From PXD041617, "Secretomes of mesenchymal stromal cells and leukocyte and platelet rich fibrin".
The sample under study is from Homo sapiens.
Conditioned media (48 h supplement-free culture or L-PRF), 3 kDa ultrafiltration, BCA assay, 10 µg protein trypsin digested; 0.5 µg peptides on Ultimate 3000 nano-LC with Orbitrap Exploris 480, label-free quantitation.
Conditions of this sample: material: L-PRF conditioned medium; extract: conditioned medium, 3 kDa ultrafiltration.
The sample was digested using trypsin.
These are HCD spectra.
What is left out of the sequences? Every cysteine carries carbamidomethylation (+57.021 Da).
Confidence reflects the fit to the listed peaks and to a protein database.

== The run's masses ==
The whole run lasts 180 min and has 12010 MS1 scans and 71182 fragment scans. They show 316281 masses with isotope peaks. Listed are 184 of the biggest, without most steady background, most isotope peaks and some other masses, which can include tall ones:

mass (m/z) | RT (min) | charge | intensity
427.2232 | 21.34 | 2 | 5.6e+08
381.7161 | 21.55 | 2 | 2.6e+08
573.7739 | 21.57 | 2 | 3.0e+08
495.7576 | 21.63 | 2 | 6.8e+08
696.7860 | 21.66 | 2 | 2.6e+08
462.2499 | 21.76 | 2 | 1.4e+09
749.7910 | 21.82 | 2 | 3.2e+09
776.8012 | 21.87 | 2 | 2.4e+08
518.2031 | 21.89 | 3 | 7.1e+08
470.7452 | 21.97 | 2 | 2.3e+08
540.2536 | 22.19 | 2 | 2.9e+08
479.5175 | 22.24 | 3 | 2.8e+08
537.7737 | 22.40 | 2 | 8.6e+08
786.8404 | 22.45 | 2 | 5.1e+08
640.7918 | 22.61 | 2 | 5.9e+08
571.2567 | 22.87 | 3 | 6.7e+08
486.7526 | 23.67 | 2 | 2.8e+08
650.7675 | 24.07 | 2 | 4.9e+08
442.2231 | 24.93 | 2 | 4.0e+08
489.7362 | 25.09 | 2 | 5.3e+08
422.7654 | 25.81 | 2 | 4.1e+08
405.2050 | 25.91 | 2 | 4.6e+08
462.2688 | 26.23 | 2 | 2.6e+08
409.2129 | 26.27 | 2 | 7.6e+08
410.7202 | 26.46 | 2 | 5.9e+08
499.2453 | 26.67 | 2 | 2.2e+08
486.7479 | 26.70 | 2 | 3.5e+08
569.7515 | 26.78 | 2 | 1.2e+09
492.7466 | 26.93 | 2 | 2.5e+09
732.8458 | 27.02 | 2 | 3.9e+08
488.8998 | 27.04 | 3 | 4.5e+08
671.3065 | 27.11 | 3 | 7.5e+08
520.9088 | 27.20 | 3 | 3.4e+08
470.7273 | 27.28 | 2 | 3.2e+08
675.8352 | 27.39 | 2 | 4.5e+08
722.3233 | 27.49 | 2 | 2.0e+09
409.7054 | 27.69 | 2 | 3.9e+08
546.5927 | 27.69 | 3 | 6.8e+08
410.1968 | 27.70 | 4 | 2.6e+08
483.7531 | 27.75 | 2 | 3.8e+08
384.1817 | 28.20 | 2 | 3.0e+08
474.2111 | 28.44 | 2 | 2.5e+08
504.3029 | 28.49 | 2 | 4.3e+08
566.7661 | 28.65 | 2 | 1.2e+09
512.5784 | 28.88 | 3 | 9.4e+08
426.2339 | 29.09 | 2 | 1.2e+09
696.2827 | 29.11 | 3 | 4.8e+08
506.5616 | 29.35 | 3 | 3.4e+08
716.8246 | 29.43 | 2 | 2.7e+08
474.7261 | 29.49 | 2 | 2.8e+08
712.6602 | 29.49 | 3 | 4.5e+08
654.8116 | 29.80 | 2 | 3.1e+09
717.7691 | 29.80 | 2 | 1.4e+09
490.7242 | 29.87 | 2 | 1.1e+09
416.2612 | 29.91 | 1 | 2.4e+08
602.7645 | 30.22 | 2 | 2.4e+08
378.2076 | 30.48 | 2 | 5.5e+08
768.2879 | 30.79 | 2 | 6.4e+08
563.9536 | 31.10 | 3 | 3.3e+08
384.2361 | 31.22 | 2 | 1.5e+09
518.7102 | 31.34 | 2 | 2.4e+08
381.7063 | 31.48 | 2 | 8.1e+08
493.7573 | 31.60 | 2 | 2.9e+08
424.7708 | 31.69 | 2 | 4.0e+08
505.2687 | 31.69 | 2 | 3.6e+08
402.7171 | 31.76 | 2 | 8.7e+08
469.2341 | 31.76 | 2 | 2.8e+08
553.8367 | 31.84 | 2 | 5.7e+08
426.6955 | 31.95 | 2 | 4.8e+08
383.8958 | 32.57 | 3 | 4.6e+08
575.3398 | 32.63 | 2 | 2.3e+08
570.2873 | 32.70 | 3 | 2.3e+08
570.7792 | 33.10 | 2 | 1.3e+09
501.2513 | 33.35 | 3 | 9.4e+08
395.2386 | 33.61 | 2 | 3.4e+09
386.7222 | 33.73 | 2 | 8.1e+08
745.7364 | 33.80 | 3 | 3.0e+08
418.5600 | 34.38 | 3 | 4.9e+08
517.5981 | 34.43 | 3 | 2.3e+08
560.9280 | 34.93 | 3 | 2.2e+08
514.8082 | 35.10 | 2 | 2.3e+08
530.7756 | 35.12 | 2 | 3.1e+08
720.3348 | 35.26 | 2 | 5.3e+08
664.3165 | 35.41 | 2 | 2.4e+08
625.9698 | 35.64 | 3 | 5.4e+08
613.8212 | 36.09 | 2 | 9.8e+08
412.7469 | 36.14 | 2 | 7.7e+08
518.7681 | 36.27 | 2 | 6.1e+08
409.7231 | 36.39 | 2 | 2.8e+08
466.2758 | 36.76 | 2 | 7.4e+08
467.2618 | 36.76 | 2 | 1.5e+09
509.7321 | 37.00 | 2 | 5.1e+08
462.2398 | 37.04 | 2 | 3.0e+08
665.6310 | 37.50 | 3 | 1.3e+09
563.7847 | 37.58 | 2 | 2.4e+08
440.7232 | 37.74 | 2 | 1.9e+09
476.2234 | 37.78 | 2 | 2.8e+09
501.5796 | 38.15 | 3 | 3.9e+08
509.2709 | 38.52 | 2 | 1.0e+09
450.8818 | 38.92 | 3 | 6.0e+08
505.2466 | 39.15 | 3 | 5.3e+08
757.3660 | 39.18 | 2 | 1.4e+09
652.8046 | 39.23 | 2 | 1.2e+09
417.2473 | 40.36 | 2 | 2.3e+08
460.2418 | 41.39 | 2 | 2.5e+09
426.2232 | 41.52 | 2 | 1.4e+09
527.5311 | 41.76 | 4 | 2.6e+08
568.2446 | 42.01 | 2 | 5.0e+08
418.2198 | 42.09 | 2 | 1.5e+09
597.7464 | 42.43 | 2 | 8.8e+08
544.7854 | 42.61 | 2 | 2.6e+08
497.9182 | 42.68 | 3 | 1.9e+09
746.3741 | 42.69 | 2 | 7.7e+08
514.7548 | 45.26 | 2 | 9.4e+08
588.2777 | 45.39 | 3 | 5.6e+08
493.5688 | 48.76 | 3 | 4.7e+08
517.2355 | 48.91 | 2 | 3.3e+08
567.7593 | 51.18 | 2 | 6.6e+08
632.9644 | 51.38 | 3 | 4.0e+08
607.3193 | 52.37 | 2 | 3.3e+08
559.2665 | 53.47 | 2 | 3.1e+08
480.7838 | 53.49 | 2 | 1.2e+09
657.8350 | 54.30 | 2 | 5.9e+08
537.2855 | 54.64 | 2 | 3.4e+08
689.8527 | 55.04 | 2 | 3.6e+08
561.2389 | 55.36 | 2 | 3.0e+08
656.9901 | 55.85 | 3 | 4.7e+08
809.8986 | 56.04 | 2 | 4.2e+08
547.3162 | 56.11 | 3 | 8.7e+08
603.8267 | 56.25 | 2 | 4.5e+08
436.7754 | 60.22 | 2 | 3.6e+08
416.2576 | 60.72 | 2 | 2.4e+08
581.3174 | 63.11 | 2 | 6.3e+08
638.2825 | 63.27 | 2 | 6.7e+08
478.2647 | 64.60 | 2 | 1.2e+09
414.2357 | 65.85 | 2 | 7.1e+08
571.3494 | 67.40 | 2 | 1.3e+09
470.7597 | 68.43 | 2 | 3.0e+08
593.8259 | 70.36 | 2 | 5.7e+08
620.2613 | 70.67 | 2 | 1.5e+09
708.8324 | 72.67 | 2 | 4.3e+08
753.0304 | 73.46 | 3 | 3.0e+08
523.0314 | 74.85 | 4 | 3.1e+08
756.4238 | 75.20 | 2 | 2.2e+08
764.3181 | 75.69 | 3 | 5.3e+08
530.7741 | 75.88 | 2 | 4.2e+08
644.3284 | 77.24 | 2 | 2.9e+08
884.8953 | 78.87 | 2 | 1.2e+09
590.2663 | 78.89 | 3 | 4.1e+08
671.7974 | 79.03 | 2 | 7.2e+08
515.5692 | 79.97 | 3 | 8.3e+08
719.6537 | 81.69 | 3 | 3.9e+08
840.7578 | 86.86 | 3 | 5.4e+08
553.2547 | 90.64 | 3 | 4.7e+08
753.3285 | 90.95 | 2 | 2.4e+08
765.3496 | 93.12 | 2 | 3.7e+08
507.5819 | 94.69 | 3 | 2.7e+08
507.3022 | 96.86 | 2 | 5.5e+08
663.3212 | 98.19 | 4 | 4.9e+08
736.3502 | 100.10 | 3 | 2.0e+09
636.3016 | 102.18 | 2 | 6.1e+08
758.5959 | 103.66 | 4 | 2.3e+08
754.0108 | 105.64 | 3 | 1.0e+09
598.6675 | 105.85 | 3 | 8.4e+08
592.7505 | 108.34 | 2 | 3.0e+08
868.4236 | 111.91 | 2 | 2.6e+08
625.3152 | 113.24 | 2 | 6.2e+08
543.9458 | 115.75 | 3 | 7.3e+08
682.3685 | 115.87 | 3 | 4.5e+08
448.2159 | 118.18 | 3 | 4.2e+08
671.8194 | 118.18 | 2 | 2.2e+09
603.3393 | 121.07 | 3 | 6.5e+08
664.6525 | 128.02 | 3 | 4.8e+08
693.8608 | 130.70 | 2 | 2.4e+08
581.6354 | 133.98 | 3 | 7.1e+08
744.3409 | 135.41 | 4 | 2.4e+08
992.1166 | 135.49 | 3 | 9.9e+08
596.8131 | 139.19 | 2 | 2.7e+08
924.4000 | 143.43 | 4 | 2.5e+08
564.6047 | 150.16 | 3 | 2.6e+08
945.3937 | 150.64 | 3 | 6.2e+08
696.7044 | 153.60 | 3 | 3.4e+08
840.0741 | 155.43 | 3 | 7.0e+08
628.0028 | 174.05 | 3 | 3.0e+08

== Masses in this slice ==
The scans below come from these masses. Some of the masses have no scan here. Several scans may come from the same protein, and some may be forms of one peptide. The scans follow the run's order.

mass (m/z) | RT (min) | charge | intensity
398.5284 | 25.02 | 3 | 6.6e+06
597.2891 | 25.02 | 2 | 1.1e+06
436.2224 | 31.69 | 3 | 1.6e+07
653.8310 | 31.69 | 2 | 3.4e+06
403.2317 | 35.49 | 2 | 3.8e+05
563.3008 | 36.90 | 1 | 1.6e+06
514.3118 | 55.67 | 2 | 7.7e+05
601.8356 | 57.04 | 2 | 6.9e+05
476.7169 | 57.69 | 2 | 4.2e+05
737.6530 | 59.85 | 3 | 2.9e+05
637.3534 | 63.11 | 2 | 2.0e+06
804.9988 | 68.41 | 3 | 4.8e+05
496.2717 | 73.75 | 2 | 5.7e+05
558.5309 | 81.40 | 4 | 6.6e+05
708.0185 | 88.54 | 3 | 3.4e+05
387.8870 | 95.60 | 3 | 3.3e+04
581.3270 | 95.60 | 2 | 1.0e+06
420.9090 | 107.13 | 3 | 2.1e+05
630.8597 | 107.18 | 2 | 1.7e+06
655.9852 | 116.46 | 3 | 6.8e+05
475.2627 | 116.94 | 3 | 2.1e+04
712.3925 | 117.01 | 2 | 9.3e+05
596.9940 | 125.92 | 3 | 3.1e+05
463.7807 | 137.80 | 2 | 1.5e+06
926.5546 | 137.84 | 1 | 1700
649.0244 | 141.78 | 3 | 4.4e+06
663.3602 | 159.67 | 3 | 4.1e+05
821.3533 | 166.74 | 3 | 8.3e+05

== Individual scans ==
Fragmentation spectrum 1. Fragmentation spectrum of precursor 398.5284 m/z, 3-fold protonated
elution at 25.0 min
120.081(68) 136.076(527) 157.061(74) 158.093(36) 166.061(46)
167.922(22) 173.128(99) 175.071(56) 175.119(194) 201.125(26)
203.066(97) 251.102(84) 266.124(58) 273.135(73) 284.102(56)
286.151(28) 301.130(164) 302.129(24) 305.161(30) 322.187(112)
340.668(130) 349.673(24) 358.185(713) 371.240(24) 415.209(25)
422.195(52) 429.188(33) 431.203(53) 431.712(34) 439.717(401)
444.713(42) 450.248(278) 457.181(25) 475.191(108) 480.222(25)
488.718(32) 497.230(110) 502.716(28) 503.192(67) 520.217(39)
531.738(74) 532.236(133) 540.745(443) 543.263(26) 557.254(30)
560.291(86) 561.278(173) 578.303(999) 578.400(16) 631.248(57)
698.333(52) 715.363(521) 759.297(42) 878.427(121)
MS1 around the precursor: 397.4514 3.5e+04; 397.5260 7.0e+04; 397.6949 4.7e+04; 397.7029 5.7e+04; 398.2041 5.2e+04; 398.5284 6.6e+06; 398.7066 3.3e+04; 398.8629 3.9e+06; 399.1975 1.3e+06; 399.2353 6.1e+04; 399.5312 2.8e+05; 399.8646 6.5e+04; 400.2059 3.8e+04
Peak identities: y1 +R (175.119); y2 +F (322.187); y3 +Q (450.248); y4 +Q (578.303); y5 +H (715.363); y5^2 (358.185); y6 +Y (878.427); y6^2 (439.717); y7^2 +D (497.230); y8^2 +S (540.745); b2 +IS (201.125); y1-17 (158.093); y2-17 (305.161); y4-18 (560.291); y4-17 (561.278); y5-17 (698.333); y5-17^2 (349.673); y6-17^2 (431.203); y7-17^2 (488.718); y8-18^2 (531.738); y8-17^2 (532.236); a2 (173.128); internal SD-28 (175.071); internal SD (203.066); internal HQ (266.124); internal YH-28 (273.135); internal YH (301.130); internal YHQ (429.188); imm(F) (120.081); imm(Y) (136.076)
Candidate: ISDYHQQFR
Reliability: firm, 99%
Protein: Apolipoprotein B-100 (APOB, P04114)

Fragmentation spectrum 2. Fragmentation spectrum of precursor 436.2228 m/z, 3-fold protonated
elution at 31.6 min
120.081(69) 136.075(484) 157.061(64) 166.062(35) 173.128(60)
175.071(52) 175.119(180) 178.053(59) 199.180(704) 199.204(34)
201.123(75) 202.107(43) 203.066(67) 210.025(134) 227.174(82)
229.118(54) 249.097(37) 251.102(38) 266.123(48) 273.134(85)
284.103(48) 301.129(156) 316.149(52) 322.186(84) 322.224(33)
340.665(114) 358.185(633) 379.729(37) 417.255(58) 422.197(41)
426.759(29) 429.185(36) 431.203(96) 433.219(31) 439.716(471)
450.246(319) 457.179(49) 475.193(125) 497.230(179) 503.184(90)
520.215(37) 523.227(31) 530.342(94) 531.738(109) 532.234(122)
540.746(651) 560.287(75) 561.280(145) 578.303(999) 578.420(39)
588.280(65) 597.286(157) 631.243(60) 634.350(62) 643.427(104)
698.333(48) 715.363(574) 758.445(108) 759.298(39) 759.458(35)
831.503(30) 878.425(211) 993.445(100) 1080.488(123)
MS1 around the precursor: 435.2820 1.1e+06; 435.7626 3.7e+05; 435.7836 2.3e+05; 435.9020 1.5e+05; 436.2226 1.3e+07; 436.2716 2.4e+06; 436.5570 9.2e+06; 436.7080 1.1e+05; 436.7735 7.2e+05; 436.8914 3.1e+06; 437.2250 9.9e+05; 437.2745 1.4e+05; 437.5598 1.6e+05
Compared with scan 1, the neutral mass is about 113.08 Da heavier. The peaks in common include that scan's y3, y4, y5, y5^2, y6, y6^2, y7^2 and y8^2.
Peak identities: y1 +R (175.119); y2 +F (322.186); y3 +Q (450.246); y4 +Q (578.303); y5 +H (715.363); y5^2 (358.185); y6 +Y (878.425); y6^2 (439.716); y7 +D (993.445); y7^2 (497.230); y8 +S (1080.488); y8^2 (540.746); y9^2 +I (597.286); b2 +II (227.174); y3-17 (433.219); y4-17 (561.280); y5-17 (698.333); y6-17^2 (431.203); y8-18^2 (531.738); y8-17^2 (532.234); y9-18^2 (588.280); a2 (199.180); internal IS-28 (173.128); internal SD-28 (175.071); internal IS (201.123); internal SD (203.066); internal HQ (266.123); internal YH-28 (273.134); internal YH (301.129); internal ISD (316.149); internal YHQ (429.185); internal SDYH (503.184); imm(F) (120.081); imm(Y) (136.075)
Candidate: IISDYHQQFR
Reliability: firm, 99%
Protein: Apolipoprotein B-100 (APOB, P04114)

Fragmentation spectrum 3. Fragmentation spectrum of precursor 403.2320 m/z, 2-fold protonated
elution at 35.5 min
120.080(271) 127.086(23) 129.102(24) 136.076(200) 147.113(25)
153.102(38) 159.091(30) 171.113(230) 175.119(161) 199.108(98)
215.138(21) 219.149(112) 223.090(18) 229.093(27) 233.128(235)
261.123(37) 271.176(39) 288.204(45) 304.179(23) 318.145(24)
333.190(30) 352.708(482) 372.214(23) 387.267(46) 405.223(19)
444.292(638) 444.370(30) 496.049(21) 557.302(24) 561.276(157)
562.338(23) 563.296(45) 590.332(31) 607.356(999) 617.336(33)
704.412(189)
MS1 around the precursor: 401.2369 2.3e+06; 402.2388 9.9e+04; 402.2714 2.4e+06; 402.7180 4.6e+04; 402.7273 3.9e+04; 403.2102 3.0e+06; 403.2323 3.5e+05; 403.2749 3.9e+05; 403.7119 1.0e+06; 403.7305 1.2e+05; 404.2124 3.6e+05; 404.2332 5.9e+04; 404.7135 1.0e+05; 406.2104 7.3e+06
Peak identities: y1 +R (175.119); y2 +L (288.204); y3 +V (387.267); y4 +G (444.292); y5 +Y (607.356); y5^2 (304.179); y6 +P (704.412); y6^2 (352.708); b2 +TP (199.108); y2-17 (271.176); y5-17 (590.332); a2 (171.113); internal PY-28 (233.128); internal PY (261.123); internal PYG (318.145); imm(Y) (136.076)
Candidate: TPYGVLR
Reliability: firm, 99%
Protein: Coagulation factor XIII A chain (F13A1, P00488)

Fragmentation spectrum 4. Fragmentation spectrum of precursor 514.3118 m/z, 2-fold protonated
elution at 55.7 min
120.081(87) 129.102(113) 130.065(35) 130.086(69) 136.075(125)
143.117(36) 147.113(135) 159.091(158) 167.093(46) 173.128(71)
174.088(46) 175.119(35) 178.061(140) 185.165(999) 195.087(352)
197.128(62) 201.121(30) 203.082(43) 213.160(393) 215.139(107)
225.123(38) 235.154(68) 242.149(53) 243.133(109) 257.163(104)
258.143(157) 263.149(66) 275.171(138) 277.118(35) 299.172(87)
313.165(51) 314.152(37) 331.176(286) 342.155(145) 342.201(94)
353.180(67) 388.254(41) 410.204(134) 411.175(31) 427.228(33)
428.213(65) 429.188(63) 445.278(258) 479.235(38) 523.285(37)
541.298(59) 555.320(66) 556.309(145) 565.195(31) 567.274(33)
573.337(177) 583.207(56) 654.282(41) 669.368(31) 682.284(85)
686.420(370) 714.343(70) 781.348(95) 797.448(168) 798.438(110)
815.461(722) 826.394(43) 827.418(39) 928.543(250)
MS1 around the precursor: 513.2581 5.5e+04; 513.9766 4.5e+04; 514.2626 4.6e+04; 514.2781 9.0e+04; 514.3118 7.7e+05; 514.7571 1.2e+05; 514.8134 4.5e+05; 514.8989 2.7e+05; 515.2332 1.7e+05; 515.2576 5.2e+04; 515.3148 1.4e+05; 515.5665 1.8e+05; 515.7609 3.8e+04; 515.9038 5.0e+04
Peak identities: y1 +K (147.113); y2 +Q (275.171); y3 +L (388.254); y4 +G (445.278); y5 +Q (573.337); y6 +L (686.420); y7 +E (815.461); y8 +L (928.543); b2 +VL (213.160); b3 +E (342.201); y1-18 (129.102); y1-17 (130.086); y2-17 (258.143); y5-17 (556.309); y7-18 (797.448); y7-17 (798.438); a2 (185.165); internal LE-28 (215.139); internal LE-18 (225.123); internal LQ (242.149); internal LE (243.133); internal LQG (299.172); internal QGLQ (427.228); internal ELQG (428.213)
Candidate: VLELQGLQK
Reliability: firm, 99%
Protein: Neutral alpha-glucosidase AB (GANAB, Q14697)

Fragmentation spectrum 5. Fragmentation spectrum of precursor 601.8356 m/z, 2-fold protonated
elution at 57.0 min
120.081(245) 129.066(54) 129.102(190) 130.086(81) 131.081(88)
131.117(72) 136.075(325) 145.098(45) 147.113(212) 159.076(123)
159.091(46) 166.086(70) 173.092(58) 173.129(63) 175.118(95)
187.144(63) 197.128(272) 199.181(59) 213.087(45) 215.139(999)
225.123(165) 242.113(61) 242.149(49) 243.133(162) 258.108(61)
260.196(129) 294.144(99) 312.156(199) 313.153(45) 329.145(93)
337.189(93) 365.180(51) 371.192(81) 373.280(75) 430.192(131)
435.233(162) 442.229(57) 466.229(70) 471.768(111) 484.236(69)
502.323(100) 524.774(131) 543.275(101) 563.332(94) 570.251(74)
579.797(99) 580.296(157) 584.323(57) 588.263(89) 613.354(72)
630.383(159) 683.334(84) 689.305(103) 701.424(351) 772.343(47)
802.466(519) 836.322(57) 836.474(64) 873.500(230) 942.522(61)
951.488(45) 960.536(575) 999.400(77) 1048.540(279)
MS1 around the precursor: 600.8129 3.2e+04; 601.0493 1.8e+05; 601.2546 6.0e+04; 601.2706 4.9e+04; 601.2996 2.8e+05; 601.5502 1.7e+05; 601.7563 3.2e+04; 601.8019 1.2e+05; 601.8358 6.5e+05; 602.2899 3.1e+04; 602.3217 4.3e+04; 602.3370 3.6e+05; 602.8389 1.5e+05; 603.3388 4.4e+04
Peak identities: y1 +K (147.113); y2 +I (260.196); y3 +I (373.280); y4 +E (502.323); y5 +Q (630.383); y6 +A (701.424); y7 +T (802.466); y8 +A (873.500); y9 +S (960.536); b2 +EL (243.133); y1-18 (129.102); y1-17 (130.086); y5-17 (613.354); y9-18 (942.522); y9-18^2 (471.768); b2-18 (225.123); b3-18 (312.156); b5-18 (484.236); b7-18 (683.334); a2 (215.139); internal SA-28 (131.081); internal AT-28 (145.098); internal SA (159.076); internal AT (173.092); internal QE (258.108); internal AQE (329.145); internal QEI (371.192); internal TAQE (430.192); internal AQEI (442.229)
Candidate: ELSATAQEIIK
Reliability: firm, 99%
Protein: Apolipoprotein B-100 (APOB, P04114)

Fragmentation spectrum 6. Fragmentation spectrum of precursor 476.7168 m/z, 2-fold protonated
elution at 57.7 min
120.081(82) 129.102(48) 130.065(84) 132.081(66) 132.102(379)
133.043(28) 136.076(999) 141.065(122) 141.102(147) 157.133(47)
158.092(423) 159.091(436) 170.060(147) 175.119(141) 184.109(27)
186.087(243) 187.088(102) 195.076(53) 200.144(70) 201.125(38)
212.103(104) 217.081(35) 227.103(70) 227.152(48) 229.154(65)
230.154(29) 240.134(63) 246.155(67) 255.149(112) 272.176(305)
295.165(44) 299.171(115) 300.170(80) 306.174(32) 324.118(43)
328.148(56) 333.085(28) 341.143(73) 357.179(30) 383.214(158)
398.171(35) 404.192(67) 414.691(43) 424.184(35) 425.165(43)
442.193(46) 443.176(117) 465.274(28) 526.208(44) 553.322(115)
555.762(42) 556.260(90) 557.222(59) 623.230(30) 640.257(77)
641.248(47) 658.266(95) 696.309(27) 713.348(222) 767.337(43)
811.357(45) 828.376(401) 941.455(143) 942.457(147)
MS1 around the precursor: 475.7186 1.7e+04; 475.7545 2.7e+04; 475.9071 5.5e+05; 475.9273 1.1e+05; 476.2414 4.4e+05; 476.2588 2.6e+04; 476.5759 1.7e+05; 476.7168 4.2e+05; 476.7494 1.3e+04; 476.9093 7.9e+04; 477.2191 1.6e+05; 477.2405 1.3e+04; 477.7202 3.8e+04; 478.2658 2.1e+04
Peak identities: y1 +I (132.102); y2 +Y (295.165); b2 +NP (212.103); b3 +E (341.143); b4 +T (442.193); b5 +D (557.222); b6 +T (658.266); b2-17 (195.076); b3-17 (324.118); b4-18 (424.184); b4-17 (425.165); b6-18 (640.257); b6-17 (641.248); a2 (184.109); internal PET (328.148); internal PETD (443.176); imm(Y) (136.076)
Candidate: NPETDTYI
Reliability: firm, 99%
Protein: Coagulation factor XIII A chain (F13A1, P00488)

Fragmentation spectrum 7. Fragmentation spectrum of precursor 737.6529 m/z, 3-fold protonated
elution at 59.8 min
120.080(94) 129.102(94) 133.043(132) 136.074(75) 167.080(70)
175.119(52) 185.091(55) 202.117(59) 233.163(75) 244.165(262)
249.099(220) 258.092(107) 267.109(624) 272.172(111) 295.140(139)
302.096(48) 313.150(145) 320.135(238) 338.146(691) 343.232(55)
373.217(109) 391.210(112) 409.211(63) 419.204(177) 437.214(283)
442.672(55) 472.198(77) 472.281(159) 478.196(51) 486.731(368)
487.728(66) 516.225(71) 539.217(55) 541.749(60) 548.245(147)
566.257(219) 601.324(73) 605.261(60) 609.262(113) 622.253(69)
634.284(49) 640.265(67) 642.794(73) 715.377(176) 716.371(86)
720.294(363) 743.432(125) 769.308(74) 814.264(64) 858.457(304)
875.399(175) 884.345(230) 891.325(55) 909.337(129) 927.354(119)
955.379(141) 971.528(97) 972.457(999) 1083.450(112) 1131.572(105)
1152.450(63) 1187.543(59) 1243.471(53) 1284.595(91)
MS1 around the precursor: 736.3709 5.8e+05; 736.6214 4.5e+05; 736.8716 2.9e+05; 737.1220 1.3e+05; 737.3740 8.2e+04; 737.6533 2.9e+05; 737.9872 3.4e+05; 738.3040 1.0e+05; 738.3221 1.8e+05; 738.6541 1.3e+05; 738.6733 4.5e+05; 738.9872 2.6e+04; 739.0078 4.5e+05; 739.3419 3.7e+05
Peak identities: y1 +R (175.119); y2 +P (272.172); y3 +T (373.217); y4 +V (472.281); y5 +E (601.324); y6 +N (715.377); y7 +C (875.399); y8 +P (972.457); y8^2 (486.731); y10 +SQ (1187.543); y11 +P (1284.595); y11^2 (642.794); b8 (814.264); b9 +L (927.354); y9-18^2 (541.749); y11-17^2 (634.284); b9-18 (909.337); internal PSQ-18 (295.140); internal PSQ (313.150); imm(C(cam)) (133.043); imm(Y) (136.074)
Candidate: SDGSGCYSLPSQPCNEVTPR
Reliability: firm, 99%
Protein: Dual specificity protein phosphatase 3 (DUSP3, P51452)

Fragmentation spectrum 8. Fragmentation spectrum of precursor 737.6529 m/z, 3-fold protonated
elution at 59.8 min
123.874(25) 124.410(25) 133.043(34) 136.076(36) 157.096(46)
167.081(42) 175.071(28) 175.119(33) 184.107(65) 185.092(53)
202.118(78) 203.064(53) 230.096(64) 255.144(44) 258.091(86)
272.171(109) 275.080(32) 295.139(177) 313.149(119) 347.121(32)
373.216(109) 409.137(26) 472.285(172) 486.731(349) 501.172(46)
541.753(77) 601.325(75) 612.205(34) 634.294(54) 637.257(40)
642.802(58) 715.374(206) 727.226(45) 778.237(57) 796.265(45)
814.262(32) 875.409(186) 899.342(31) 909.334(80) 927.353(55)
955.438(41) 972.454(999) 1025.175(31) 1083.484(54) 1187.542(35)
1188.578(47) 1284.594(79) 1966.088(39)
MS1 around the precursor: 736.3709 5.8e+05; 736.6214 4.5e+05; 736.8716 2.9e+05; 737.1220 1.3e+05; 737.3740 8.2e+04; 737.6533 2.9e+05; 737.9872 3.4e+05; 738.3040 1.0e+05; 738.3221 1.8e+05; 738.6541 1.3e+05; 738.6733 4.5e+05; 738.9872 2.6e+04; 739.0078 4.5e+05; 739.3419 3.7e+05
Same precursor as scan 7 and at about the same time. The peaks in common include that scan's y5, y6, y7, y8, y8^2, y10, y11 and y11^2.
Peak identities: y1 +R (175.119); y2 +P (272.171); y3 +T (373.216); y4 +V (472.285); y5 +E (601.325); y6 +N (715.374); y7 +C (875.409); y8 +P (972.454); y8^2 (486.731); y10 +SQ (1187.542); y11 +P (1284.594); y11^2 (642.802); b2 +SD (203.064); b4 +GS (347.121); b7 +GCY (727.226); b8 +S (814.262); b9 +L (927.353); y2-17 (255.144); y8-17 (955.438); y9-17 (1083.484); y9-18^2 (541.753); y11-17^2 (634.294); b8-18 (796.265); b9-18 (909.334); a2 (175.071); internal PS-28 (157.096); internal PS-18 (167.081); internal PS (185.092); internal PC-28 (230.096); internal PC (258.091); internal CN (275.080); internal PSQ-18 (295.139); internal PSQ (313.149); internal PCNE (501.172); imm(C(cam)) (133.043); imm(Y) (136.076)
Candidate: SDGSGCYSLPSQPCNEVTPR
Reliability: firm, 99%
Protein: Dual specificity protein phosphatase 3 (DUSP3, P51452)

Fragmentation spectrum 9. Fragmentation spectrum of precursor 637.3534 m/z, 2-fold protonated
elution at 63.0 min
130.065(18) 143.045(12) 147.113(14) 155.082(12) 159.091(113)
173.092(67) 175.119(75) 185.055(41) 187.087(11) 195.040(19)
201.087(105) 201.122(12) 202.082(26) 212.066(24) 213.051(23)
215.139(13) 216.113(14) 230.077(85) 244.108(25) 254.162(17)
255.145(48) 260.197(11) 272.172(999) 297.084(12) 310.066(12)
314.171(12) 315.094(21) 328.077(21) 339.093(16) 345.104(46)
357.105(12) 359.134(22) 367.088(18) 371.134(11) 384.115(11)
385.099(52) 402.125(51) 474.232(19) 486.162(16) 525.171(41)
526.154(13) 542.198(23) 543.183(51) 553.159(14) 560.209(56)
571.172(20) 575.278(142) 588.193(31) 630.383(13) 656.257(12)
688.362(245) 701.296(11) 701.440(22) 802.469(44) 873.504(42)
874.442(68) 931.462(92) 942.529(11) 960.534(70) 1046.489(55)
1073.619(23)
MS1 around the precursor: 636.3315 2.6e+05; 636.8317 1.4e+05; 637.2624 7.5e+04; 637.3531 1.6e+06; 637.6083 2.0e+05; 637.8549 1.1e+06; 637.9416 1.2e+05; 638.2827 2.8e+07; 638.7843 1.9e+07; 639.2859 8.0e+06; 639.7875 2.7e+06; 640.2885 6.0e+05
Relative to scan 5, the neutral mass is about 71.04 Da heavier. Recurring here: that scan's y1, y2, y5, y7, y8 and y9. Shifted by that mass: that scan's b2 to 314.171 (b3 here).
Peak identities: y1 +K (147.113); y2 +I (260.197); y5 +QEI (630.383); y7 +TA (802.469); y8 +A (873.504); y9 +S (960.534); y10 +L (1073.619); b2 +AE (201.087); b3 +L (314.171); y9-18 (942.529); a2 (173.092)
Candidate: AELSATAQEIIK
Reliability: good, 90%
Protein: Apolipoprotein B-100 (APOB, P04114)

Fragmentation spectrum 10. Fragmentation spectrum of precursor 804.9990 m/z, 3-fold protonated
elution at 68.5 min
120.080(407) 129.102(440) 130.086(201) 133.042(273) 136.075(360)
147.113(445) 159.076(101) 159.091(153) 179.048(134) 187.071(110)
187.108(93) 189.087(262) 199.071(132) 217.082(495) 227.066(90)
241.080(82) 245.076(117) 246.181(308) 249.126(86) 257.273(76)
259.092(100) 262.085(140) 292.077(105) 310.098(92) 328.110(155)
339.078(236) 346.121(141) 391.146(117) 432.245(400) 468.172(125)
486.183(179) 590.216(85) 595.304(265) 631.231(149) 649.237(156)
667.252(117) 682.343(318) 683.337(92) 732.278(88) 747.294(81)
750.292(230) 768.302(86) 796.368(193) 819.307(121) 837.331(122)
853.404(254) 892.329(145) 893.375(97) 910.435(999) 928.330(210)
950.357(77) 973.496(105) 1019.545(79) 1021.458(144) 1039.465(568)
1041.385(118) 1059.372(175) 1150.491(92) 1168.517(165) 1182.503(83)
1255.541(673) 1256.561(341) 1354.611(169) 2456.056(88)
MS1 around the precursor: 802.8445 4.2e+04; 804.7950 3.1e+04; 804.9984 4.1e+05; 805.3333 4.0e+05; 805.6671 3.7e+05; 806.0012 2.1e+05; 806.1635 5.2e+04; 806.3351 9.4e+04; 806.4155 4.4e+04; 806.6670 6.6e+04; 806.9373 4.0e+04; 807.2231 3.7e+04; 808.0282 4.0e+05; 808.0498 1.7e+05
Peak identities: y1 +K (147.113); y2 +V (246.181); y4 +GE (432.245); y5 +Y (595.304); y6 +S (682.343); y7 +N (796.368); y8 +G (853.404); y9 +G (910.435); y10 +E (1039.465); y11 +E (1168.517); y12 +S (1255.541); y13 +V (1354.611); b2 +ED (245.076); b3 +T (346.121); b6 +GTY (667.252); b7 +T (768.302); b8 +C (928.330); b9 +M (1059.372); y1-18 (129.102); y1-17 (130.086); y10-18 (1021.458); y11-18 (1150.491); b2-18 (227.066); b3-18 (328.110); b5-18 (486.183); b6-18 (649.237); b7-18 (750.292); a2 (217.082); internal TG (159.076); internal EG (187.071); internal VS (187.108); internal EE-18 (241.080); internal EE (259.092); internal TC (262.085); internal CM (292.077); internal CMV (391.146); imm(C(cam)) (133.042); imm(Y) (136.075)
Candidate: EDTGTYTCMVSEEGGNSYGEVK
Reliability: firm, 99%
Protein: Junctional adhesion molecule A (F11R, Q9Y624)

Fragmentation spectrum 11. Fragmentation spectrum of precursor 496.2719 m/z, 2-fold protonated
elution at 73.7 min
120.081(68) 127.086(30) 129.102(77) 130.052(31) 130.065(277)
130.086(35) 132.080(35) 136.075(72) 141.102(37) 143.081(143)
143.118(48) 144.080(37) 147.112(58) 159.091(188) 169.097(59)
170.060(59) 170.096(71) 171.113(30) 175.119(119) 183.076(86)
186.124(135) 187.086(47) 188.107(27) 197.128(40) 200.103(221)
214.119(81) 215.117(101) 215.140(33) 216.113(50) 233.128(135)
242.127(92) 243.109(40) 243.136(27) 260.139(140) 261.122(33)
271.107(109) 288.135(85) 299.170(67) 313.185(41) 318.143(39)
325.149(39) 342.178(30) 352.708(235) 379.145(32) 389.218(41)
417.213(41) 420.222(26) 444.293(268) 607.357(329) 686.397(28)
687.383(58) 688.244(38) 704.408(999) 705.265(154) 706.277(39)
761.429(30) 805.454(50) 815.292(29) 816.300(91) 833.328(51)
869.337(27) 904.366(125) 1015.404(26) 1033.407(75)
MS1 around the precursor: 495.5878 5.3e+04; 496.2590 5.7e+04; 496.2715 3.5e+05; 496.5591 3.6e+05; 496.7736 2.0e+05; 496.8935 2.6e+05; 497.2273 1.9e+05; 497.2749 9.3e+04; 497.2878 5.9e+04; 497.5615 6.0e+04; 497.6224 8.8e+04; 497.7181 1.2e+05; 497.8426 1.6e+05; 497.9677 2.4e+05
Against scan 3, this peptide measures about 186.08 Da heavier. The peaks in common include that scan's y1, y4, y5, y6 and y6^2.
Peak identities: y1 +R (175.119); y4 +GVL (444.293); y5 +Y (607.357); y6 +P (704.408); y6^2 (352.708); y7 +T (805.454); b2 +WT (288.135); y6-17 (687.383); a2 (260.139); internal PY-28 (233.128); internal PY (261.122); internal PYG (318.143); internal PYGV (417.213); imm(Y) (136.075); imm(W) (159.091)
Candidate: WTPYGVLR
Reliability: firm, 99%
Protein: Coagulation factor XIII A chain (F13A1, P00488)

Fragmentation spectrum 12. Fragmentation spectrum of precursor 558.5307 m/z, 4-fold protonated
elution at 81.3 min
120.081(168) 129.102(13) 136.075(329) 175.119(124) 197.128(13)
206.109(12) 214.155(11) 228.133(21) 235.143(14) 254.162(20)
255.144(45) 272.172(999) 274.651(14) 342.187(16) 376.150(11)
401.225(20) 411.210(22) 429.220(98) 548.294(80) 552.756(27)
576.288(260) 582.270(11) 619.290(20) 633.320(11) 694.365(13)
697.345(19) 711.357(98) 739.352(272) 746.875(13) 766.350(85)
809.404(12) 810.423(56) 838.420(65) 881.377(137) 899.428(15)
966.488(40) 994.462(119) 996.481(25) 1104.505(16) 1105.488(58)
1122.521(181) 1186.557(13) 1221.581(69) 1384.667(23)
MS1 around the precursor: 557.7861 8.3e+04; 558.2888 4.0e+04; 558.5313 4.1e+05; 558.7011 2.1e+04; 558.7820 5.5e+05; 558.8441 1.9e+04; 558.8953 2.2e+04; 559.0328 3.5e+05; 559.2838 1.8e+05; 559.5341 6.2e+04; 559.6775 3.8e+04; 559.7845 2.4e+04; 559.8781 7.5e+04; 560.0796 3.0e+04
Peak identities: y1 +R (175.119); y2 +P (272.172); y10^2 (633.320); y11^2 +Q (697.345); y12^2 +V (746.875); b3 +RGQ (342.187); b4 +S (429.220); b5 +F (576.288); b6 +Y (739.352); b7 +V (838.420); b8 +Q (966.488); y2-18 (254.162); y2-17 (255.144); b4-18 (411.210); b4-18^2 (206.109); a4 (401.225); a5 (548.294); a6 (711.357); a7 (810.423); internal VQ (228.133); internal PYD (376.150); imm(F) (120.081); imm(Y) (136.075)
Candidate: RGQSFYVQIDFSRPYDPR
Reliability: good, 90%
Protein: Coagulation factor XIII A chain (F13A1, P00488)

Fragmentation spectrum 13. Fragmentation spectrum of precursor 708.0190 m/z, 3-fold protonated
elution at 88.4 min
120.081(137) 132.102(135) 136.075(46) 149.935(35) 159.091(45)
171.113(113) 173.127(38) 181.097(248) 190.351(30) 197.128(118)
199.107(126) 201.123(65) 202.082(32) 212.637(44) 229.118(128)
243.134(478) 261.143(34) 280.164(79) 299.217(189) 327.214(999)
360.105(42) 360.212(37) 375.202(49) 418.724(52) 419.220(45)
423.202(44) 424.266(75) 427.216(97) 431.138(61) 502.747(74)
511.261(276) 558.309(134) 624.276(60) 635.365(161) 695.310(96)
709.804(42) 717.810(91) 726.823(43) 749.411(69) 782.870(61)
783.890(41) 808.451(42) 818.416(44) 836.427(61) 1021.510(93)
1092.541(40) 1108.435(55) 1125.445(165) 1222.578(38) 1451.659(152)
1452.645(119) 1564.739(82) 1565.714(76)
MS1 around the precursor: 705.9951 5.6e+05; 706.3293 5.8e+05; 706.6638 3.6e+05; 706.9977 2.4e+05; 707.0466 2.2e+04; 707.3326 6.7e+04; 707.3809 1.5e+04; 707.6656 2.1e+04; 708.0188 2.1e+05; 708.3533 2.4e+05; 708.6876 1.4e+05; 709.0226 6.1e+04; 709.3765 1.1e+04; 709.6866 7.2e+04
Peak identities: y1 +L (132.102); y2 +E (261.143); y3 +V (360.212); y5 +PT (558.309); b3 +RAV (327.214); b4 +P (424.266); b4^2 (212.637); b6 +PN (635.365); b7 +N (749.411); b7^2 (375.202); b8 +S (836.427); b8^2 (418.724); b10 +NA (1021.510); b10^2 (511.261); b11 +A (1092.541); b14 +EDD (1451.659); b15 +L (1564.739); b15^2 (782.870); y2-18 (243.134); b8-18 (818.416); b10-17^2 (502.747); b14-17^2 (717.810); a3 (299.217); internal AV (171.113); internal TV-28 (173.127); internal PT-18 (181.097); internal VP (197.128); internal PT (199.107); internal TV (201.123); internal NS (202.082); internal DL (229.118); internal EDD (360.105); internal DLPT (427.216); internal AEDD (431.138); internal PPNNSN (624.276)
Candidate: RAVPPNNSNAAEDDLPTVEL
Reliability: firm, 99%
Protein: Coagulation factor XIII A chain (F13A1, P00488)

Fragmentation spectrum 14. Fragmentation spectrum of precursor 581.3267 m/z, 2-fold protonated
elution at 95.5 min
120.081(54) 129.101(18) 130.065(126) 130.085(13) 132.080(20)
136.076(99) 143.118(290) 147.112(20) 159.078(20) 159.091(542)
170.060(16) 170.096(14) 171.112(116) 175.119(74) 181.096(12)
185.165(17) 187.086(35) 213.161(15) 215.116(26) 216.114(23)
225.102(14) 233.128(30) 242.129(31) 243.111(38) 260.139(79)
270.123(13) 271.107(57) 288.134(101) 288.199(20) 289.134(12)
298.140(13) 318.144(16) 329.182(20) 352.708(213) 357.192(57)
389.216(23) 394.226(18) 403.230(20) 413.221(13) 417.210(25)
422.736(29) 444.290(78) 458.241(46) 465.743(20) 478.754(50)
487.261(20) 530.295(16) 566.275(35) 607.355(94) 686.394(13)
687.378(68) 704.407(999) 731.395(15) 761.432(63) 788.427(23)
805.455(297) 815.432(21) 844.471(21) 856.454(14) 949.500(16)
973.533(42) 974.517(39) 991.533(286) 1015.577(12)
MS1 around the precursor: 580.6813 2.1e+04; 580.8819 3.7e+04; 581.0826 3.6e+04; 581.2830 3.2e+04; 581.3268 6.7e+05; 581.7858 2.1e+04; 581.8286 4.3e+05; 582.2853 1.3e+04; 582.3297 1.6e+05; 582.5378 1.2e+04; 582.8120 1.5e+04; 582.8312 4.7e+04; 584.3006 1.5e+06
Against scan 11, the neutral mass is about 170.11 Da heavier. The peaks in common include that scan's y1, y4, y5, y6, y6^2 and y7. Shifted by that mass: that scan's b2 to 458.241 (b4 here).
Peak identities: y1 +R (175.119); y2 +L (288.199); y4 +GV (444.290); y5 +Y (607.355); y6 +P (704.407); y6^2 (352.708); y7 +T (805.455); y7^2 (403.230); y8 +W (991.533); b2 +AV (171.112); b3 +W (357.192); b4 +T (458.241); y6-17 (687.378); y7-17 (788.427); y7-18^2 (394.226); y8-18^2 (487.261); a2 (143.118); internal VL-28 (185.165); internal VL (213.161); internal WT-28 (260.139); internal WT-18 (270.123); internal WT (288.134); internal PYG (318.144); internal PYGV (417.210); internal PYGVL (530.295); imm(Y) (136.076); imm(W) (159.091)
Candidate: AVWTPYGVLR
Reliability: firm, 99%
Protein: Coagulation factor XIII A chain (F13A1, P00488)

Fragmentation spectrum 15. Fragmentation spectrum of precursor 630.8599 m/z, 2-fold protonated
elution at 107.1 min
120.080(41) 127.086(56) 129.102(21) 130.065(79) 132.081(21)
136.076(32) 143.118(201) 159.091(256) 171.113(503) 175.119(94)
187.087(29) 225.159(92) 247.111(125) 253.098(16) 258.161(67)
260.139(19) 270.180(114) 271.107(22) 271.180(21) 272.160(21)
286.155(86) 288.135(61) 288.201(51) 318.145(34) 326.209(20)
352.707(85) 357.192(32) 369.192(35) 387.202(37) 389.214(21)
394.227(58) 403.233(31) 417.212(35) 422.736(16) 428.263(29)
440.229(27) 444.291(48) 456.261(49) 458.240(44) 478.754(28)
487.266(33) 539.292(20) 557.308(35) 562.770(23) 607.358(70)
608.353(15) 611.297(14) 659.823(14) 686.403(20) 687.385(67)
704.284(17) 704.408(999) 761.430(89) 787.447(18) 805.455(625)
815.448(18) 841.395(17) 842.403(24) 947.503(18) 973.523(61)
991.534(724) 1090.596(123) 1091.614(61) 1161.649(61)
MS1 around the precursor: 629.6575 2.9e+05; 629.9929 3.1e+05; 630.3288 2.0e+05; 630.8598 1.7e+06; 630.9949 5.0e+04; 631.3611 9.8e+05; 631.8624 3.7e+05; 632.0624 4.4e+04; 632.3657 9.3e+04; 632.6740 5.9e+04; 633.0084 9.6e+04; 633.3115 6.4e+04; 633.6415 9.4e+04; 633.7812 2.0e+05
Relative to scan 14, the neutral mass is about 99.07 Da heavier. Recurring here: scan 14's y2, y4, y5, y6, y6^2, y7, y7^2 and y8. Shifted by that mass: scan 14's b2 to 270.180 (b3 here), b3 to 456.261 (b4 here), b4 to 557.308 (b5 here).
Peak identities: y1 +R (175.119); y2 +L (288.201); y4 +GV (444.291); y5 +Y (607.358); y6 +P (704.408); y6^2 (352.707); y7 +T (805.455); y7^2 (403.233); y8 +W (991.534); y9 +V (1090.596); y10 +A (1161.649); b2 +VA (171.113); b3 +V (270.180); b4 +W (456.261); b5 +T (557.308); b9 (973.523); y2-17 (271.180); y6-17 (687.385); y7-18 (787.447); y7-18^2 (394.227); y8-18^2 (487.266); b5-18 (539.292); a2 (143.118); a4 (428.263); internal VW-28 (258.161); internal WT-28 (260.139); internal VW (286.155); internal WT (288.135); internal PYG (318.145); internal AVW (357.192); internal VWT-18 (369.192); internal VWT (387.202); internal PYGV (417.212); internal AVWT (458.240); imm(Y) (136.076); imm(W) (159.091)
Candidate: VAVWTPYGVLR
Reliability: firm, 99%
Protein: Coagulation factor XIII A chain (F13A1, P00488)

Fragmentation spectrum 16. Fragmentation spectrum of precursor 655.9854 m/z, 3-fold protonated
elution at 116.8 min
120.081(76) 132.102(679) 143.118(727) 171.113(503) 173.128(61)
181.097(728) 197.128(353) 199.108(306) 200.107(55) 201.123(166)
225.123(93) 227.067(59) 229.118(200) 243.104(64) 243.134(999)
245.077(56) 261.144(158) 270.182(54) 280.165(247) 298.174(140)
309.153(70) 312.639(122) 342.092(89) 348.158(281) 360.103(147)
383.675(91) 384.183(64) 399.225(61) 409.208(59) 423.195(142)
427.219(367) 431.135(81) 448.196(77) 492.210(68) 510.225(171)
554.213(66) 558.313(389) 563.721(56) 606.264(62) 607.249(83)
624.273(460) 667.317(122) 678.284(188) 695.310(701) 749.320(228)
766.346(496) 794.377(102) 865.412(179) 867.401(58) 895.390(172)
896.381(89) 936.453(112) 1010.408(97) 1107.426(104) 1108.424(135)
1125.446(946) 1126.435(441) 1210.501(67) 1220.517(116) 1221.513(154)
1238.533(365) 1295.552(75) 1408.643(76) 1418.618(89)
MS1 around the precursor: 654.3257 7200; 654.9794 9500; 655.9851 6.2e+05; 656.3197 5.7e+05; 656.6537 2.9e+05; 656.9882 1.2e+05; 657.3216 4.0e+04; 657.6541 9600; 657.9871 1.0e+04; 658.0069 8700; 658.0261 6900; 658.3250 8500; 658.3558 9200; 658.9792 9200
Compared with scan 13, this peptide measures about 156.10 Da lighter. The peaks in common include scan 13's y1, y2 and y5. Moved by the same mass: that scan's b3 to 171.113 (b2 here), b10 to 865.412 (b9 here), b11 to 936.453 (b10 here), b14 to 1295.552 (b13 here), b15 to 1408.643 (b14 here).
Peak identities: y1 +L (132.102); y2 +E (261.144); y5 +PTV (558.313); b2 +AV (171.113); b8 (794.377); b9 +A (865.412); b10 +A (936.453); b13 +EDD (1295.552); b14 +L (1408.643); y2-18 (243.134); a2 (143.118); internal PTV-18 (280.165); internal PTV (298.174); internal PPN (309.153); internal EDD-18 (342.092); internal EDD (360.103); internal PPNN (423.195); internal DLPT (427.219); internal PPNNSN (624.273)
Candidate: AVPPNNSNAAEDDLPTVEL
Reliability: good, 90%
Protein: Coagulation factor XIII A chain (F13A1, P00488)

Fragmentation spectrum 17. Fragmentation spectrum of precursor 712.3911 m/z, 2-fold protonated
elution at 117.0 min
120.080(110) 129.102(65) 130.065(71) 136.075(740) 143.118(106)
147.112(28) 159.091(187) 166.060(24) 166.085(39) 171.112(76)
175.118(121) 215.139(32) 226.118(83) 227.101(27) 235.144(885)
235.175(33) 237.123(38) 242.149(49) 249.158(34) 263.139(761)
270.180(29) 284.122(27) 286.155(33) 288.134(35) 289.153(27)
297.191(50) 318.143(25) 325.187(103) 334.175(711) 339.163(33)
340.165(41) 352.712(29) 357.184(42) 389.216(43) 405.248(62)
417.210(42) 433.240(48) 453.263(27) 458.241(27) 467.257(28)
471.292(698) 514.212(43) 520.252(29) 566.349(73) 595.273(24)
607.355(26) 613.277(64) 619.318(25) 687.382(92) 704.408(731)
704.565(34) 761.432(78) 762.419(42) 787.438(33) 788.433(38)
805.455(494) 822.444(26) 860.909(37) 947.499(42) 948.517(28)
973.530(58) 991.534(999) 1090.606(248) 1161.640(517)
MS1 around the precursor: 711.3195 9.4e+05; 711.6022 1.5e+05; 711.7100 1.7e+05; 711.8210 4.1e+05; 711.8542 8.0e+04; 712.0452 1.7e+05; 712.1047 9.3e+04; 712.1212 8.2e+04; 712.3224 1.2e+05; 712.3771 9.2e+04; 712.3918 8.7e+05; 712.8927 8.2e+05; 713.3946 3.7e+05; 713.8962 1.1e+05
Compared with scan 15, this peptide measures about 163.06 Da heavier. The peaks in common include that scan's y1, y5, y6, y6^2, y7, y8, y9 and y10. Shifted by that mass: that scan's b2 to 334.175 (b3 here), b3 to 433.240 (b4 here), b4 to 619.318 (b5 here).
Peak identities: y1 +R (175.118); y5 (607.355); y6 +P (704.408); y6^2 (352.712); y7 +T (805.455); y8 +W (991.534); y9 +V (1090.606); y10 +A (1161.640); b2 +YV (263.139); b3 +A (334.175); b4 +V (433.240); b5 +W (619.318); y6-17 (687.382); y7-18 (787.438); y7-17 (788.433); y8-18 (973.530); a2 (235.144); a4 (405.248); internal VA-28 (143.118); internal VA (171.112); internal VAV (270.180); internal VW (286.155); internal WT (288.134); internal PYG (318.143); internal PYGV (417.210); internal AVWT (458.241); imm(Y) (136.075); imm(W) (159.091)
Candidate: YVAVWTPYGVLR
Reliability: firm, 99%
Protein: Coagulation factor XIII A chain (F13A1, P00488)

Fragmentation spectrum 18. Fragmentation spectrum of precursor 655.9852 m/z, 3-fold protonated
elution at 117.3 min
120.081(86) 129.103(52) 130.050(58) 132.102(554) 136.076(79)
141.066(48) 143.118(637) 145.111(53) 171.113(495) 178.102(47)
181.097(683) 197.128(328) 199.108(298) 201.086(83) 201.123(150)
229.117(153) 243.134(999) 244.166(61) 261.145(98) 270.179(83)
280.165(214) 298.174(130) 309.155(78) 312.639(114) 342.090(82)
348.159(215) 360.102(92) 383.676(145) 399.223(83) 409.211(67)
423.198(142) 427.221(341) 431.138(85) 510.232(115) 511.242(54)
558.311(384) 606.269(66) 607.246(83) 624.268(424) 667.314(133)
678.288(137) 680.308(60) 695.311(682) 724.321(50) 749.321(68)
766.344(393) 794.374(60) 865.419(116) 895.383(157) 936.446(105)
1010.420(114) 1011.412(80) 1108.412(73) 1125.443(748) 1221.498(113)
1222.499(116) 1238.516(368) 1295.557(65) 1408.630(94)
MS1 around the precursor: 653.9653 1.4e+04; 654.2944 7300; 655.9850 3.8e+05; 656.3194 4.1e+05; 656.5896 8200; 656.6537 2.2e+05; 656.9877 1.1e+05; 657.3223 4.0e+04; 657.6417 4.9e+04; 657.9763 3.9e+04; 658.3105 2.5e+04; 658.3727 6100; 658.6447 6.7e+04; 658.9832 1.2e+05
The same precursor as scan 16. Recurring here: scan 16's b8, b9, b10, b13, b14, y1, y2 and y5.
Peak identities: y1 +L (132.102); y2 +E (261.145); y5 +PTV (558.311); b2 +AV (171.113); b8 (794.374); b9 +A (865.419); b10 +A (936.446); b13 +EDD (1295.557); b14 +L (1408.630); y2-18 (243.134); a2 (143.118); internal PTV-18 (280.165); internal PTV (298.174); internal PPN (309.155); internal EDD-18 (342.090); internal EDD (360.102); internal PPNN (423.198); internal DLPT (427.221); internal AEDD (431.138); internal PPNNS (510.232); internal PPNNSN (624.268)
Candidate: AVPPNNSNAAEDDLPTVEL
Reliability: good, 90%
Protein: Coagulation factor XIII A chain (F13A1, P00488)

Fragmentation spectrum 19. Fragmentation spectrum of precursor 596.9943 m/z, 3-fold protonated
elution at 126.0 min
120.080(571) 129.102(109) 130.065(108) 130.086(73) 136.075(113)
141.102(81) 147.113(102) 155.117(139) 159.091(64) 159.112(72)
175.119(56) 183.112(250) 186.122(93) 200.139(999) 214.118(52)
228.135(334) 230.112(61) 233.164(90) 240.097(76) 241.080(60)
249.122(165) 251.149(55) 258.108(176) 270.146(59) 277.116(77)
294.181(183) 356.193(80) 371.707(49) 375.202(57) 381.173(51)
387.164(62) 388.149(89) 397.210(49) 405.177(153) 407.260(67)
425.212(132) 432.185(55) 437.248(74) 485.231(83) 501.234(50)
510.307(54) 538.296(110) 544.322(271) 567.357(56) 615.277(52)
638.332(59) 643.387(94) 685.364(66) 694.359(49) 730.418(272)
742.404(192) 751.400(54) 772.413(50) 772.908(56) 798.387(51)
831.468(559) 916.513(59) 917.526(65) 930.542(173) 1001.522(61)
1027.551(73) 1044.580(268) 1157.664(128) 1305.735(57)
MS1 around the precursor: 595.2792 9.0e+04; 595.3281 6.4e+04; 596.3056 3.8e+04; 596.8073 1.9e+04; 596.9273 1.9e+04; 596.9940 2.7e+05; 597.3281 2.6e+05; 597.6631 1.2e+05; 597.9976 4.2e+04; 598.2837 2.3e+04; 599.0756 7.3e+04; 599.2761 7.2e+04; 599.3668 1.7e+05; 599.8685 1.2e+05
Peak identities: y1 +K (147.113); y2 +F (294.181); y3 +L (407.260); y4 +H (544.322); y5 +V (643.387); y6 +S (730.418); y7 +T (831.468); y8 +V (930.542); y9 +N (1044.580); y10 +L (1157.664); b2 +NL (228.135); b3 +Q (356.193); b4 +E (485.231); y1-18 (129.102); y1-17 (130.086); y9-17 (1027.551); y13-18^2 (772.413); y13-17^2 (772.908); b5-17 (615.277); a2 (200.139); internal NV-28 (186.122); internal NV (214.118); internal QE-28 (230.112); internal QE-18 (240.097); internal EF-28 (249.122); internal HL (251.149); internal QE (258.108); internal EF (277.116); internal FLN (375.202); internal QEF-18 (387.164); internal QEF (405.177); internal TSVH (425.212); internal SVHL (437.248); imm(F) (120.080)
Candidate: NLQEFLNVTSVHLFK
Reliability: firm, 99%
Protein: Coagulation factor XIII A chain (F13A1, P00488)

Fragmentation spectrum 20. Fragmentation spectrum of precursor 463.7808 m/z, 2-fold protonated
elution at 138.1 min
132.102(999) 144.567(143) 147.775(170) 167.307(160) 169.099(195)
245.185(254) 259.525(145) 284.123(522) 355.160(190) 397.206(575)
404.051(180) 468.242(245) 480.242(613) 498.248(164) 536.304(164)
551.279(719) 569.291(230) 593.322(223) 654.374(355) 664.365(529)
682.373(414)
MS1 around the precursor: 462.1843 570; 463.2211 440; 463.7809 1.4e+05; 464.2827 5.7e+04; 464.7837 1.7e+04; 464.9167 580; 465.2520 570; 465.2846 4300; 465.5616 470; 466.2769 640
Peak identities: y1 +L (132.102); y2 +I (245.185); b2 +AP (169.099); b4 +GE (355.160); b5 +L (468.242); b6 +T (569.291); b7 +I (682.373); b6-18 (551.279); b7-18 (664.365); internal PGE (284.123); internal PGEL (397.206)
Candidate: APGELTIIL
Reliability: firm, 99%
Protein: Apolipoprotein B-100 (APOB, P04114)

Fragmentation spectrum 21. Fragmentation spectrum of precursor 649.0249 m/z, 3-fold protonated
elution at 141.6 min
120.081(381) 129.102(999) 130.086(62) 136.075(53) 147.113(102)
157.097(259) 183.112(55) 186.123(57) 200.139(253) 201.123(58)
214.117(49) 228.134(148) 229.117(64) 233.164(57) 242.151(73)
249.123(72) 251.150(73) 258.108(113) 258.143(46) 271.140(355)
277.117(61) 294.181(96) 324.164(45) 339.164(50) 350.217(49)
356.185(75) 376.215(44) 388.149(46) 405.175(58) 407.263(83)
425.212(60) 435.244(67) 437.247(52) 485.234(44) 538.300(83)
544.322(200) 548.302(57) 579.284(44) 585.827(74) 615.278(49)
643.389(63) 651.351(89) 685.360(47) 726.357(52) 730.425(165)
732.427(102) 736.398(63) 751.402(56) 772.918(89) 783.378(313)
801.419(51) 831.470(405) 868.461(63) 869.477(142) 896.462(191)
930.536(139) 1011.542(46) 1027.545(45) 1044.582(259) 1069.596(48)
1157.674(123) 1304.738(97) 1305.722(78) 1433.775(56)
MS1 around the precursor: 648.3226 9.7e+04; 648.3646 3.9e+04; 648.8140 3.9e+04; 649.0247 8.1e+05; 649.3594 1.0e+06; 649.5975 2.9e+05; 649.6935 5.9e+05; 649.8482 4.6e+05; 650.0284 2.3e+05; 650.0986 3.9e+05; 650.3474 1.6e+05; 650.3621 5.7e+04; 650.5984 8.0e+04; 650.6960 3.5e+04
Relative to scan 19, this peptide measures about 156.09 Da heavier. Recurring here: that scan's y3, y4, y5, y6, y7, y8, y9 and y10.
Peak identities: y1 +K (147.113); y2 +F (294.181); y3 +L (407.263); y4 +H (544.322); y5 +V (643.389); y6 +S (730.425); y7 +T (831.470); y8 +V (930.536); y9 +N (1044.582); y10 +L (1157.674); y11 +F (1304.738); y12 +E (1433.775); b2 +GV (157.097); b3 +N (271.140); y1-17 (130.086); y9-17 (1027.545); y13-17^2 (772.918); a2 (129.102); internal VT-18 (183.112); internal VN-28 (186.123); internal NL-28 (200.139); internal VT (201.123); internal VN (214.117); internal NL (228.134); internal LQ (242.151); internal EF-28 (249.123); internal HL (251.150); internal QE (258.108); internal EF (277.117); internal SVH (324.164); internal QEF (405.175); internal TSVH (425.212); internal SVHL (437.247); internal NLQE (485.234); imm(F) (120.081)
Candidate: GVNLQEFLNVTSVHLFK
Reliability: firm, 99%
Protein: Coagulation factor XIII A chain (F13A1, P00488)
Likely co-fragmented peptide: VIHDNFGIVEGLMTTVHAITATQK, charge 4, m/z 649.60; its peaks: b3 (350.217); y5 (548.302); b5 (579.284); b6 (726.357); y7 (732.427); b7 (783.378); y8 (869.477); b8 (896.462); y10 (1069.596)

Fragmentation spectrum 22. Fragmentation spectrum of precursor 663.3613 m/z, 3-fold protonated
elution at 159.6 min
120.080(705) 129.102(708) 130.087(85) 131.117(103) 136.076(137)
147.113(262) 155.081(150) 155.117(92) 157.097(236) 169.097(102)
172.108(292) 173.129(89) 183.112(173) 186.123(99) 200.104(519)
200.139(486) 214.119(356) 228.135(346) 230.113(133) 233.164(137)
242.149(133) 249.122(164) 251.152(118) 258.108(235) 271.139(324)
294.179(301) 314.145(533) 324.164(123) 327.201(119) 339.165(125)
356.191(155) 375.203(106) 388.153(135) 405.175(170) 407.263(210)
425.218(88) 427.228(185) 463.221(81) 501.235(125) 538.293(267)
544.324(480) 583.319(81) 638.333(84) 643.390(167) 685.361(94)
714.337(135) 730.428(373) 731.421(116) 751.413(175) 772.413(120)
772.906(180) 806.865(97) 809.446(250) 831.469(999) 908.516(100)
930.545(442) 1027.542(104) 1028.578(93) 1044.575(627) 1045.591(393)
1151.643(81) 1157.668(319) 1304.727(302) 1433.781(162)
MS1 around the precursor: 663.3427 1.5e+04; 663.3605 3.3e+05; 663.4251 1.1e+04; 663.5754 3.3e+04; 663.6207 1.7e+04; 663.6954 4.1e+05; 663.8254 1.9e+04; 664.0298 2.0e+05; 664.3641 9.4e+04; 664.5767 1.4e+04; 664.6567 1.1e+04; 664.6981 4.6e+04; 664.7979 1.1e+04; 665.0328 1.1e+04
Compared with scan 21, the neutral mass is about 43.01 Da heavier. Recurring here: scan 21's y5, y6, y7, y8, y9, y10, y11 and y12. Moved by the same mass: that scan's b2 to 200.104, b3 to 314.145.
Peak identities: y1 +K (147.113); y2 +F (294.179); y3 +L (407.263); y4 +H (544.324); y5 +V (643.390); y6 +S (730.428); y7 +T (831.469); y8 +V (930.545); y9 +N (1044.575); y10 +L (1157.668); y11 +F (1304.727); y12 +E (1433.781); b2 +(carb)-GV (200.104); b3 +N (314.145); b4 +L (427.228); y1-18 (129.102); y1-17 (130.087); y9-17 (1027.542); y13-18^2 (772.413); y13-17^2 (772.906); a2 (172.108); internal VN-28 (186.123); internal NL-28 (200.139); internal VN (214.119); internal NL (228.135); internal QE-28 (230.113); internal LQ (242.149); internal QE (258.108); internal SVH (324.164); internal VNL (327.201); internal NLQ (356.191); internal FLN (375.203); internal QEF (405.175); imm(F) (120.080)
Candidate: (carb)-GVNLQEFLNVTSVHLFK
Reliability: good, 85%
Next best: another sequence or form - speculative, 15%
Protein: Coagulation factor XIII A chain (F13A1, P00488)

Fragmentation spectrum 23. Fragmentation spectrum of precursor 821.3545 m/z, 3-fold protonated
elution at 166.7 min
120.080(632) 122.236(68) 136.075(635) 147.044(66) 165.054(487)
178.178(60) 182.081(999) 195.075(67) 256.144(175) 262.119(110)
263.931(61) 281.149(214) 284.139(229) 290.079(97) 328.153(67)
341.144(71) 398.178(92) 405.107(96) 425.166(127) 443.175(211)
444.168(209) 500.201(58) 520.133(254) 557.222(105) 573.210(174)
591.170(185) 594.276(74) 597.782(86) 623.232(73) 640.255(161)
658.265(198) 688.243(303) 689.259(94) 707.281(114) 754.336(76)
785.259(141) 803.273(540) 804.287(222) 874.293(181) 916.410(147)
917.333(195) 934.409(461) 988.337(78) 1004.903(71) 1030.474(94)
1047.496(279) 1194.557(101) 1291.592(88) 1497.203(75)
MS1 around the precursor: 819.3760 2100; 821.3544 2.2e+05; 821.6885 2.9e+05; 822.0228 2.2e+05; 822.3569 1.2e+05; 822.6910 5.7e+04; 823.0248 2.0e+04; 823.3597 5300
Relative to scan 6, this peptide measures about 1509.62 Da heavier. Shared peaks include scan 6's b3, b5 and b6.
Peak identities: y1 +Y (182.081); y2 +V (281.149); b3 +NPE (341.144); b5 +TD (557.222); b6 +T (658.265); b8 +YI (934.409); b9 +L (1047.496); b10 +F (1194.557); b2-17 (195.075); b4-17 (425.166); b6-18 (640.255); b8-18 (916.410); b9-17 (1030.474); b11-17 (1291.592); internal PW-28 (256.144); internal FN (262.119); internal PW (284.139); internal CE (290.079); internal NPW (398.178); internal CED (405.107); internal PETD (443.175); internal PWC (444.168); internal CEDD (520.133); internal PWCE (573.210); internal PETDTY (707.281); imm(F) (120.080); imm(Y) (136.075)
Candidate: NPETDTYILFNPWCEDDAVY
Reliability: good, 90%
Protein: Coagulation factor XIII A chain (F13A1, P00488)

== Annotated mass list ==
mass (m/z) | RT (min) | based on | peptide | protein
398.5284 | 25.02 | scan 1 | ISDYHQQFR | APOB
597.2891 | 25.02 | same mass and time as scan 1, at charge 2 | ISDYHQQFR | APOB
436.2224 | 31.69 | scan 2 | IISDYHQQFR | APOB
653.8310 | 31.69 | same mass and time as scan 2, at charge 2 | IISDYHQQFR | APOB
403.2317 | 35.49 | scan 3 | TPYGVLR | F13A1
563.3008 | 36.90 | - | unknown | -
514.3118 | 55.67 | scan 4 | VLELQGLQK | GANAB
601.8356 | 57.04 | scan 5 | ELSATAQEIIK | APOB
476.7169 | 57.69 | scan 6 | NPETDTYI | F13A1
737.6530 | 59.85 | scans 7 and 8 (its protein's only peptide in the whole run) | SDGSGCYSLPSQPCNEVTPR | DUSP3 (rests on one peptide)
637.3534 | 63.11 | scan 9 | AELSATAQEIIK | APOB
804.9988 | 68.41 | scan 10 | EDTGTYTCMVSEEGGNSYGEVK | F11R
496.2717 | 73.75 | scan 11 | WTPYGVLR | F13A1
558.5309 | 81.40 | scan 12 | RGQSFYVQIDFSRPYDPR | F13A1
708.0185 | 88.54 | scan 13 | RAVPPNNSNAAEDDLPTVEL | F13A1
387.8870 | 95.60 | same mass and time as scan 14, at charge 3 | AVWTPYGVLR | F13A1
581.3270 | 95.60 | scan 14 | AVWTPYGVLR | F13A1
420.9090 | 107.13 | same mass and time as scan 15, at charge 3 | VAVWTPYGVLR | F13A1
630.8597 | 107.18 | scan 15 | VAVWTPYGVLR | F13A1
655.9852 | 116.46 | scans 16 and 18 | AVPPNNSNAAEDDLPTVEL | F13A1
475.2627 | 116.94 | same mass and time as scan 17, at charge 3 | YVAVWTPYGVLR | F13A1
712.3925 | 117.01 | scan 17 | YVAVWTPYGVLR | F13A1
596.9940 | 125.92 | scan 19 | NLQEFLNVTSVHLFK | F13A1
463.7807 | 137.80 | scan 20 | APGELTIIL | APOB
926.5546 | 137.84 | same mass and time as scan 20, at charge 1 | APGELTIIL | APOB
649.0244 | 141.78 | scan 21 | GVNLQEFLNVTSVHLFK | F13A1
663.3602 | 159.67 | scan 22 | (carb)-GVNLQEFLNVTSVHLFK | F13A1
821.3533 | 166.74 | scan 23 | NPETDTYILFNPWCEDDAVY | F13A1

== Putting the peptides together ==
- Scans 1, 2, 5, 9 and 20: 5 peptides of Apolipoprotein B-100 (APOB, P04114). These scans cover residues 4467-4478, 4487-4496 and 4555-4563 of its 4563 residues.
- Scans 3, 6, 11, 12, 13, 14, 15, 16, 17, 18, 19, 21, 22 and 23: 12 peptides of Coagulation factor XIII A chain (F13A1, P00488). These scans cover residues 13-32, 39-55, 79-96, 161-172 and 176-195 of its 732 residues.